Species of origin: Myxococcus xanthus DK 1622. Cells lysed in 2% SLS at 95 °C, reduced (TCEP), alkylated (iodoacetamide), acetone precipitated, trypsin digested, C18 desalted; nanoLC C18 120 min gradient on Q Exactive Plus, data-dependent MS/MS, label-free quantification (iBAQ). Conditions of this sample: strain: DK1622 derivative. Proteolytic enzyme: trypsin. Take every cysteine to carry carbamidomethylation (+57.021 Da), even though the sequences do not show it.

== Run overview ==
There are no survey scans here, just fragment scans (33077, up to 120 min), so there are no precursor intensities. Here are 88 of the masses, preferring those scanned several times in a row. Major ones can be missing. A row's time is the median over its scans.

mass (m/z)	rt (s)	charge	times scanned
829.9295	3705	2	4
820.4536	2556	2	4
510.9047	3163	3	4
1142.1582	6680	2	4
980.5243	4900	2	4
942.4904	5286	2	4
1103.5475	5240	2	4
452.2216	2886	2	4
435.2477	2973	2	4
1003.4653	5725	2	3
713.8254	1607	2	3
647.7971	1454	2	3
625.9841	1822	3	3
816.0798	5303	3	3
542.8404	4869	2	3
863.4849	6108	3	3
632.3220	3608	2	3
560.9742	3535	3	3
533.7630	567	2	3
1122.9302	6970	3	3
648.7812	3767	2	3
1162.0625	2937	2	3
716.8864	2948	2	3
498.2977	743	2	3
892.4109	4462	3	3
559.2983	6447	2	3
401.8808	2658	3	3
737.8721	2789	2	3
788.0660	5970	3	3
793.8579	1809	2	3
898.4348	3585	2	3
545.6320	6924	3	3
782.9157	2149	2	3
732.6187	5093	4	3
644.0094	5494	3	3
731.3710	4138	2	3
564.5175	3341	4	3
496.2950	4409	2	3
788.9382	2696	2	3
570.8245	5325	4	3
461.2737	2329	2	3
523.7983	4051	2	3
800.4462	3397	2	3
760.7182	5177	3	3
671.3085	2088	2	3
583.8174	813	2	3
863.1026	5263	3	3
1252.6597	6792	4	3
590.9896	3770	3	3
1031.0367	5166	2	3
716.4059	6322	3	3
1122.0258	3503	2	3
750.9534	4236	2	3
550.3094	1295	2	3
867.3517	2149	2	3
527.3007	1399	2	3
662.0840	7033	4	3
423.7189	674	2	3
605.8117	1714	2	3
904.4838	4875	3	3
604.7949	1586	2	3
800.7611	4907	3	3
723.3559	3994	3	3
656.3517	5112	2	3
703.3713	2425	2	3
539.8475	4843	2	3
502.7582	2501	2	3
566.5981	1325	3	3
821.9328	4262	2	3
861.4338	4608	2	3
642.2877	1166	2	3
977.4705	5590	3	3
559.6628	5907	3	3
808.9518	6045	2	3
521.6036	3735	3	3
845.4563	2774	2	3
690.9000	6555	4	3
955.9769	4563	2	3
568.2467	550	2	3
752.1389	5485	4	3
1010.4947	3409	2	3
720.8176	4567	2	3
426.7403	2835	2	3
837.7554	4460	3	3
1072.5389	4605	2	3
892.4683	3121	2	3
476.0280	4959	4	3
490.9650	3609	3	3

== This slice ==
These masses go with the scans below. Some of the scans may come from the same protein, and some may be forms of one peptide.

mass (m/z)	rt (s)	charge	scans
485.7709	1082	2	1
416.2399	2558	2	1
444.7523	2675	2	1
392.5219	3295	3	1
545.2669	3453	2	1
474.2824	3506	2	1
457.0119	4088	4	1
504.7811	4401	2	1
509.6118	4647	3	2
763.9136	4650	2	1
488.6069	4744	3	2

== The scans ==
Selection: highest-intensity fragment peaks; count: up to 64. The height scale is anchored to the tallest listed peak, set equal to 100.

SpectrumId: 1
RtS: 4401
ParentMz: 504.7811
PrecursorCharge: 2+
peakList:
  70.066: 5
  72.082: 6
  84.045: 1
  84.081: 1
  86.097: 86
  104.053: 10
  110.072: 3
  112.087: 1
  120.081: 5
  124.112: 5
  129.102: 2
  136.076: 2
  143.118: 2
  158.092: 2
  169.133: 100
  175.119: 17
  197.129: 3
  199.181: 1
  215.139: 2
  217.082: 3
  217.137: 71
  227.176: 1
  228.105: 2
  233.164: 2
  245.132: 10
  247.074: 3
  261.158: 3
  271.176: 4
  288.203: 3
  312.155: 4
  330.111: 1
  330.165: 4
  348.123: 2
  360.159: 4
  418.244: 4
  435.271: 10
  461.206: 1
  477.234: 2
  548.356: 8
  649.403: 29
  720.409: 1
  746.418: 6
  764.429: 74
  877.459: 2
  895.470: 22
Putative peptide: LMDTLFLR
P(correct): 99%
Alternatives: none found
Ion assignments: 86.097 is imm. L/I, 764.429 is y6, 217.137 is a2, 649.403 is y5, 895.470 is y7, 175.119 is y1, 104.053 is imm. M, 435.271 is y3, 245.132 is b2, 548.356 is y4, 746.418 is y6-H2O, 120.081 is imm. F, 360.159 is b3, 271.176 is y2-NH3, 418.244 is y3-NH3, 330.165 is internal DTL, 312.155 is internal DTL-H2O, 288.203 is y2, 197.129 is internal TL-H2O, 247.074 is internal MD, 217.082 is internal DT, 261.158 is internal LF, 877.459 is y7-H2O, 215.139 is internal TL, 348.123 is internal MDT, 477.234 is internal DTLF, 158.092 is y1-NH3, 233.164 is internal LF-CO, 461.206 is b4, 112.087 is imm. R-NH3, 330.111 is internal MDT-H2O

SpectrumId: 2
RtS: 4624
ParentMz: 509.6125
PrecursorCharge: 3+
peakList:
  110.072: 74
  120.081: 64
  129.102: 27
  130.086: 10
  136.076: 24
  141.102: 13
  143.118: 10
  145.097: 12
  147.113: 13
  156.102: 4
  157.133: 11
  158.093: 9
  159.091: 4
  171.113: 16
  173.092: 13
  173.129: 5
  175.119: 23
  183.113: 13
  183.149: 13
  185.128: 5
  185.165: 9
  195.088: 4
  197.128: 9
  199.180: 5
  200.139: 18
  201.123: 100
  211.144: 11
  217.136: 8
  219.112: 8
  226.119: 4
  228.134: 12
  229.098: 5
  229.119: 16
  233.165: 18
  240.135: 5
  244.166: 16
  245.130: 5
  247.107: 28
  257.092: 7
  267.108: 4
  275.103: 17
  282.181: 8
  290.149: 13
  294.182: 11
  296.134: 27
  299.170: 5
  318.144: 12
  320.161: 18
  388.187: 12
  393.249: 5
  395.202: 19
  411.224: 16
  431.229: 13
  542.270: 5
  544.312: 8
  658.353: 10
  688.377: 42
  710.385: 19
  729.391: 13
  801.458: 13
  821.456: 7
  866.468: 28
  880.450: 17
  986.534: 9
Putative peptide: DITAFIGVSIEHPK
P(correct): 90%
Alternatives: none found
Ion assignments: 201.123 is a2, 110.072 is imm. H, 120.081 is imm. F, 866.468 is y8, 129.102 is y1-H2O, 710.385 is y6, 320.161 is internal TAF, 229.119 is b2, 244.166 is y2, 147.113 is y1, 130.086 is y1-NH3

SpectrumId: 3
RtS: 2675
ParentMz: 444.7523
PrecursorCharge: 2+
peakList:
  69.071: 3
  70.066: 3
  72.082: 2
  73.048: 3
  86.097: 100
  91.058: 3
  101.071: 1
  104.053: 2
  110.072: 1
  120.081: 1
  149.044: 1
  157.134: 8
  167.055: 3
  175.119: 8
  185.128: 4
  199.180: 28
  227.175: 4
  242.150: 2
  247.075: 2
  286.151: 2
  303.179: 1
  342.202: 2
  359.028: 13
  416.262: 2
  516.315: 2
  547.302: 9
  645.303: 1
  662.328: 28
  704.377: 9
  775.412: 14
Putative peptide: IIDMLQR
P(correct): 99%
Alternatives: none found
Ion assignments: 86.097 is imm. L/I, 662.328 is y5, 199.180 is a2, 775.412 is y6, 547.302 is y4, 175.119 is y1, 227.175 is b2, 242.150 is internal LQ, 104.053 is imm. M, 416.262 is y3, 286.151 is y2-NH3, 342.202 is b3, 247.075 is internal DM, 303.179 is y2, 645.303 is y5-NH3, 101.071 is imm. Q

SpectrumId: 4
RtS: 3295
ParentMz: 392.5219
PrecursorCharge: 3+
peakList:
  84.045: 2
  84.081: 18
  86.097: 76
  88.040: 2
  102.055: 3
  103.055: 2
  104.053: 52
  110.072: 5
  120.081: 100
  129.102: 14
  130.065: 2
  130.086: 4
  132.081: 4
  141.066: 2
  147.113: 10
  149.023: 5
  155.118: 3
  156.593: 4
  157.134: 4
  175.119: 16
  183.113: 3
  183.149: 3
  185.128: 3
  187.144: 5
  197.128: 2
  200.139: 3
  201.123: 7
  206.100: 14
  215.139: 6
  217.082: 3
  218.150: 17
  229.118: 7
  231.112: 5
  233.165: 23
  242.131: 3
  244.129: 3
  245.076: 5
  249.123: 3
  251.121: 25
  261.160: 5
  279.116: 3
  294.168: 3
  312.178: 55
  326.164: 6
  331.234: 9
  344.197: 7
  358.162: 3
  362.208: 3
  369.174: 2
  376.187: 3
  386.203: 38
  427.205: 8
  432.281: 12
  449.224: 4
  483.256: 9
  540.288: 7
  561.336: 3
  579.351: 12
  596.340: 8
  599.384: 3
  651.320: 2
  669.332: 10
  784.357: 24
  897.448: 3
Putative peptide: MFLDELDHR
P(correct): 99%
Alternatives: none found
Ion assignments: 120.081 is imm. F, 86.097 is imm. L/I, 312.178 is y2, 104.053 is imm. M, 251.121 is a2, 784.357 is y6, 233.165 is internal FL-CO, 175.119 is y1, 669.332 is y5, 427.205 is y3, 229.118 is internal LD, 540.288 is y4, 201.123 is internal LD-CO, 326.164 is y5-H2O^2, 110.072 is imm. H, 245.076 is internal DE, 261.160 is internal FL, 449.224 is y7^2, 156.593 is y2^2, 102.055 is imm. E, 897.448 is y7, 358.162 is internal LDE, 376.187 is internal FLD, 279.116 is b2, 294.168 is y2-H2O, 217.082 is internal DE-CO, 88.040 is imm. D, 84.045 is imm. E-H2O, 651.320 is y5-H2O
Looks chimeric with: KDAAPLFTLAK (3+, m/z 392.23): 147.113 is y1, 218.150 is y2, 244.129 is b2, 331.234 is y3, 386.203 is b4, 432.281 is y4, 483.256 is b5, 579.351 is y5, 596.340 is b6

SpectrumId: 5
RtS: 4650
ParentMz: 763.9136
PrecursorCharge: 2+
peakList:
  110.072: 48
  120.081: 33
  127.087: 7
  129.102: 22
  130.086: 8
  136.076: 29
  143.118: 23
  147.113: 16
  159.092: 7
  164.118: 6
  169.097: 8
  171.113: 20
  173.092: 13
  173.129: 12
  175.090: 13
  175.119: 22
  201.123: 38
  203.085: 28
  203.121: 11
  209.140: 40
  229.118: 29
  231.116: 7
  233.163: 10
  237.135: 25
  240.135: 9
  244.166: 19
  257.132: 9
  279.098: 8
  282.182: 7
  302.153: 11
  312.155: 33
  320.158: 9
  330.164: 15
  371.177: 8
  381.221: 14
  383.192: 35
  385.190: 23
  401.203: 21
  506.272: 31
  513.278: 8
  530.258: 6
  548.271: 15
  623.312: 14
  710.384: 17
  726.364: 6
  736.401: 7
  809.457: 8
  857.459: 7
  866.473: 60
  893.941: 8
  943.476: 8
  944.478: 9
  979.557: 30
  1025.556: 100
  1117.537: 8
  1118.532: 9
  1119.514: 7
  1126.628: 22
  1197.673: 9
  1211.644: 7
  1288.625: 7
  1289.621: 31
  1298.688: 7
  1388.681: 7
The same neutral mass as scan 2, in a different charge state and at about the same time. Recurring here: that scan's b2, y1, y2, y6 and y8.
Putative peptide: DITAFIGVSIEHPK
P(correct): 99%
Alternatives: none found
Ion assignments: 866.473 is y8, 110.072 is imm. H, 201.123 is a2, 383.192 is b4-H2O, 312.155 is b3-H2O, 120.081 is imm. F, 979.557 is y9, 229.118 is b2, 143.118 is internal IG-CO, 129.102 is y1-H2O, 1126.628 is y10, 401.203 is b4, 171.113 is internal IG, 244.166 is y2, 710.384 is y6, 147.113 is y1, 330.164 is b3, 548.271 is b5, 381.221 is y3, 173.092 is internal TA, 320.158 is internal TAF, 1197.673 is y11, 809.457 is y7, 130.086 is y1-NH3, 530.258 is b5-H2O

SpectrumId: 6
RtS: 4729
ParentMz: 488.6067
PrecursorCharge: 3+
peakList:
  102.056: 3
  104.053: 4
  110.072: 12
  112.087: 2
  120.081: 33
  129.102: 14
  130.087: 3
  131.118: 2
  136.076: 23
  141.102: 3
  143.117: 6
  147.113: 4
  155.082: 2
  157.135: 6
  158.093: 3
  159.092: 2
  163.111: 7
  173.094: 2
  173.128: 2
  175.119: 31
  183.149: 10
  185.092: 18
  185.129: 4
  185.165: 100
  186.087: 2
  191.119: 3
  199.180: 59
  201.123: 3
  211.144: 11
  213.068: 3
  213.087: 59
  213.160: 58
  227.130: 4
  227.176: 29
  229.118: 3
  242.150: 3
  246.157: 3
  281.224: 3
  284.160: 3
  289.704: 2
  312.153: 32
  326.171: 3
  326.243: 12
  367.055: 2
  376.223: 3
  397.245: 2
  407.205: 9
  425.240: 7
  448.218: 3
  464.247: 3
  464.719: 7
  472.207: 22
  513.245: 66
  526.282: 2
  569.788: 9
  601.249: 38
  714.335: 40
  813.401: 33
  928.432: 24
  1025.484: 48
Putative peptide: VLLLPDVLECHR
P(correct): 99%
Alternatives: none found
Ion assignments: 185.165 is a2, 513.245 is y8^2, 213.087 is internal PD, 199.180 is internal LL-CO, 213.160 is b2, 1025.484 is y8, 714.335 is y5, 601.249 is y4, 813.401 is y6, 312.153 is internal PDV, 175.119 is y1, 227.176 is internal LL, 928.432 is y7, 472.207 is y3, 185.092 is internal PD-CO, 110.072 is imm. H, 326.243 is b3, 211.144 is internal LP, 183.149 is internal LP-CO, 407.205 is y6^2, 569.788 is y9^2, 425.240 is internal LPDV, 464.719 is y7^2, 326.171 is internal LPD, 102.056 is imm. E, 158.093 is y1-NH3, 112.087 is imm. R-NH3

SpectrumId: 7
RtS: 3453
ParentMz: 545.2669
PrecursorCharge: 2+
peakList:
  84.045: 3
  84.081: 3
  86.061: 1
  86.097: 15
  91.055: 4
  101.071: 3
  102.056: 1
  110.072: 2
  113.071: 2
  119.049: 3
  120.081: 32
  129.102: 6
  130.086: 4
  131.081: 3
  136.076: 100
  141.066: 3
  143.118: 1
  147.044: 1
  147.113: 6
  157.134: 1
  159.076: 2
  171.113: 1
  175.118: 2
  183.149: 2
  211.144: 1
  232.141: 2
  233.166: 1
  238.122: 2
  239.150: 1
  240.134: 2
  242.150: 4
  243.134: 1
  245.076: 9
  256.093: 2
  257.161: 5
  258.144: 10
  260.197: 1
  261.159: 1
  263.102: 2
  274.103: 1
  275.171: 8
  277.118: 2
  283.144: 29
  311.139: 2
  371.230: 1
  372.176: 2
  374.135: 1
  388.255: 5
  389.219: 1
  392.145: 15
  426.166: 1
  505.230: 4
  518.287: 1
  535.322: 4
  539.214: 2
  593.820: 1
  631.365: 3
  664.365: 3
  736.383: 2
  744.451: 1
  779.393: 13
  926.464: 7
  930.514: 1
Putative peptide: YFDEFLQK
P(correct): 99%
Alternatives: none found
Ion assignments: 136.076 is imm. Y, 120.081 is imm. F, 283.144 is a2, 392.145 is internal FDE, 86.097 is imm. L/I, 779.393 is y6, 258.144 is y2-NH3, 245.076 is internal DE, 275.171 is y2, 926.464 is y7, 147.113 is y1, 129.102 is y1-H2O, 388.255 is y3, 257.161 is y2-H2O, 505.230 is internal DEFL, 535.322 is y4, 130.086 is y1-NH3, 242.150 is internal LQ, 84.081 is imm. K-NH3, 664.365 is y5, 84.045 is imm. E-H2O, 101.071 is imm. Q, 311.139 is b2, 263.102 is internal FD, 539.214 is internal FDEF, 277.118 is internal EF, 261.159 is internal FL, 371.230 is y3-NH3, 426.166 is b3, 102.056 is imm. E, 389.219 is internal FLQ, 233.166 is internal FL-CO, 374.135 is internal FDE-H2O
Looks chimeric with: GTDALLEEIK (2+, m/z 544.80): 159.076 is b2, 260.197 is y2, 274.103 is b3, 631.365 is y5, 744.451 is y6, 930.514 is y8

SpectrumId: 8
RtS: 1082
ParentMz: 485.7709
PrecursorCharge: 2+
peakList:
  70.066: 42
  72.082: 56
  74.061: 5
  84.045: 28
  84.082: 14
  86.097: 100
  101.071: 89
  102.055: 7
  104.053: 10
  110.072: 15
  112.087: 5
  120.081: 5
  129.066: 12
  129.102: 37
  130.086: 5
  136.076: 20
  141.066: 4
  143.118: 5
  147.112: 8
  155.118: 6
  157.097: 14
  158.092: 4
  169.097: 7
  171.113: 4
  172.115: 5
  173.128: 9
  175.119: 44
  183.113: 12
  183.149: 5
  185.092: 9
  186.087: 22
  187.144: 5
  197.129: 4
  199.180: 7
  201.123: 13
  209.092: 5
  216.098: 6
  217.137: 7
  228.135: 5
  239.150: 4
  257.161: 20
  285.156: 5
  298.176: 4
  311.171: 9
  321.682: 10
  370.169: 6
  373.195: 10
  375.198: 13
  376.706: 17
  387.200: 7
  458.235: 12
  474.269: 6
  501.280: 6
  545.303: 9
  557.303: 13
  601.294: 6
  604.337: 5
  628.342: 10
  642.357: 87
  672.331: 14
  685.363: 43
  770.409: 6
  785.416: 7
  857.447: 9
Putative peptide: LSQPAVAER
P(correct): 99%
Alternatives: none found
Ion assignments: 86.097 is imm. L/I, 101.071 is imm. Q, 642.357 is y6, 72.082 is imm. V, 175.119 is y1, 70.066 is imm. P, 84.045 is imm. E-H2O, 376.706 is y7-H2O^2, 375.198 is y3, 201.123 is b2, 183.113 is b2-H2O, 321.682 is y6^2, 311.171 is b3-H2O, 857.447 is y8, 545.303 is y5, 173.128 is a2, 102.055 is imm. E, 169.097 is internal PA, 216.098 is internal SQ, 474.269 is y4, 770.409 is y7, 143.118 is internal AV-CO, 112.087 is imm. R-NH3, 171.113 is internal AV, 158.092 is y1-NH3

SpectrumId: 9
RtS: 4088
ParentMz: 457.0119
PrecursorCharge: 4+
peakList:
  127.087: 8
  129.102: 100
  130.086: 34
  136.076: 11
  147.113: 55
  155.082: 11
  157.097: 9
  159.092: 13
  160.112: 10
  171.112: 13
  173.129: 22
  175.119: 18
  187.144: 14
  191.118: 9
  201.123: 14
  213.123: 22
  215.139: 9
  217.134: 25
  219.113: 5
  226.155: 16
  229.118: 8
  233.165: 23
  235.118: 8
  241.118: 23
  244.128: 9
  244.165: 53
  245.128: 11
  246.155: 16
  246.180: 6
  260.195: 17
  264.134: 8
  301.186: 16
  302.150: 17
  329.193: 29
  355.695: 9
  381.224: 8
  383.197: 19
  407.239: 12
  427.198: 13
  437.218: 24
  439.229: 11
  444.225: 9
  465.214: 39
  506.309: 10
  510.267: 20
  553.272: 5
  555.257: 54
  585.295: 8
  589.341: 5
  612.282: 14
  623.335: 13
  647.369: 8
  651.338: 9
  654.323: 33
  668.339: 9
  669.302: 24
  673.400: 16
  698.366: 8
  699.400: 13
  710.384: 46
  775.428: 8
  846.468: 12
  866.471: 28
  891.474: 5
Relative to scan 2, this peptide measures about 298.20 Da heavier. Recurring here: that scan's y1, y2, y6 and y8.
Putative peptide: LGKDITAFIGVSIEHPK
P(correct): 99%
Alternatives: none found
Ion assignments: 129.102 is y1-H2O, 147.113 is y1, 244.165 is y2, 710.384 is y6, 130.086 is y1-NH3, 866.471 is y8, 510.267 is y4, 226.155 is y2-H2O, 699.400 is b7, 171.112 is b2, 846.468 is b8, 191.118 is y3^2, 244.128 is internal GVS, 355.695 is y6^2, 381.224 is y3

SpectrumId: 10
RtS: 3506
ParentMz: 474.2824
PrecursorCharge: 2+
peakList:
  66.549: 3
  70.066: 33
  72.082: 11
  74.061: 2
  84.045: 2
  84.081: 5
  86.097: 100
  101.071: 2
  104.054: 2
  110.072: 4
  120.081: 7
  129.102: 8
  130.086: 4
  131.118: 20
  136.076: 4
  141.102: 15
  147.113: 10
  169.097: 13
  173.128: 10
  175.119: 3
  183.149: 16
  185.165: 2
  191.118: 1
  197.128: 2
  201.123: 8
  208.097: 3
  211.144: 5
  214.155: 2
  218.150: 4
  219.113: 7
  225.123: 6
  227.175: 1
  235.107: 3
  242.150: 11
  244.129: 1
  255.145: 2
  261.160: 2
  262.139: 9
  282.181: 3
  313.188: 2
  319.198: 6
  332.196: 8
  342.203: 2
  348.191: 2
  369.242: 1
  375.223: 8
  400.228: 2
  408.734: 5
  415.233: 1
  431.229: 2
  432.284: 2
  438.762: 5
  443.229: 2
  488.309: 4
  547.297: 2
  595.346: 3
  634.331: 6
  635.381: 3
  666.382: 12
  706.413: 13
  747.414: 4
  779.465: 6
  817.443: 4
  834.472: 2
Putative peptide: LQAFLLDK
P(correct): 99%
Alternatives: none found
Ion assignments: 86.097 is imm. L/I, 706.413 is y6, 242.150 is b2, 147.113 is y1, 262.139 is y2, 332.196 is internal AFL, 129.102 is y1-H2O, 375.223 is y3, 219.113 is internal AF, 120.081 is imm. F, 225.123 is b2-NH3, 84.081 is imm. K-NH3, 408.734 is y7-H2O^2, 817.443 is y7-NH3, 488.309 is y4, 130.086 is y1-NH3, 635.381 is y5, 84.045 is imm. Q-NH3, 834.472 is y7, 342.203 is internal LLD, 313.188 is b3, 101.071 is imm. Q, 261.160 is internal FL, 214.155 is a2, 443.229 is b4-NH3, 227.175 is internal LL, 244.129 is y2-H2O, 191.118 is internal AF-CO

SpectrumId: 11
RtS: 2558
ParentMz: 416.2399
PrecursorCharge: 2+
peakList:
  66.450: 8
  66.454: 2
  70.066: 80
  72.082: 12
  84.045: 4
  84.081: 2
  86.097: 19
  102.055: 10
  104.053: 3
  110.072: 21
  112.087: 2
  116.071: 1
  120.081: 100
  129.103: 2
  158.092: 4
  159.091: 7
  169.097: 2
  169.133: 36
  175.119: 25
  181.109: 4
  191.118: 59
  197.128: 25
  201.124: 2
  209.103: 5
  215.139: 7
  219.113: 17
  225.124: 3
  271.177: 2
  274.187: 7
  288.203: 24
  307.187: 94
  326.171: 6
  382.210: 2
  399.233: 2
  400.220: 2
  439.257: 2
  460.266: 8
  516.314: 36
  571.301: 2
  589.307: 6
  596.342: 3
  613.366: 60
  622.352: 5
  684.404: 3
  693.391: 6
Putative peptide: FAPVELR
P(correct): 99%
Alternatives: none found
Ion assignments: 120.081 is imm. F, 307.187 is y5^2, 70.066 is imm. P, 613.366 is y5, 191.118 is a2, 169.133 is internal PV-CO, 516.314 is y4, 175.119 is y1, 197.128 is internal PV, 288.203 is y2, 86.097 is imm. L/I, 219.113 is b2, 72.082 is imm. V, 102.055 is imm. E, 326.171 is internal PVE, 158.092 is y1-NH3, 84.045 is imm. E-H2O, 684.404 is y6, 596.342 is y5-NH3, 271.177 is y2-NH3, 399.233 is y3-H2O, 439.257 is internal PVEL, 112.087 is imm. R-NH3, 169.097 is internal AP, 400.220 is y3-NH3

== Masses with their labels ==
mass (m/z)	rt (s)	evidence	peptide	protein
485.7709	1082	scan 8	LSQPAVAER	Transcriptional regulator, AsnC family (Q1DFS8)
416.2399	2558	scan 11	FAPVELR	Conserved domain protein (Q1CZI8)
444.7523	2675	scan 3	IIDMLQR	Transcriptional regulator, AsnC family (Q1DFS8)
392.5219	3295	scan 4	MFLDELDHR	Transcriptional regulator, AsnC family (Q1DFS8)
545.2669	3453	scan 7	YFDEFLQK	Transcriptional regulator, AsnC family (Q1DFS8)
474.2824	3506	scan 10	LQAFLLDK	Conserved domain protein (Q1CZI8)
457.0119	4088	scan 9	LGKDITAFIGVSIEHPK	Transcriptional regulator, AsnC family (Q1DFS8)
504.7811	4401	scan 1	LMDTLFLR	Conserved domain protein (Q1CZI8)
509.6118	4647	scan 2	DITAFIGVSIEHPK	Transcriptional regulator, AsnC family (Q1DFS8)
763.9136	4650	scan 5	DITAFIGVSIEHPK	Transcriptional regulator, AsnC family (Q1DFS8)
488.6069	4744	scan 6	VLLLPDVLECHR	Transcriptional regulator, AsnC family (Q1DFS8)

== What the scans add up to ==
- Scans 1, 10 and 11: 3 peptides of Conserved domain protein (MXAN_6050, Q1CZI8). These scans cover residues 117-123, 146-153 and 178-185 of its 639 residues.
- Scans 2, 3, 4, 5, 6, 7, 8 and 9: 7 peptides of Transcriptional regulator, AsnC family (MXAN_0213, Q1DFS8). These scans cover residues 1-16, 31-39 and 61-97 of its 158 residues.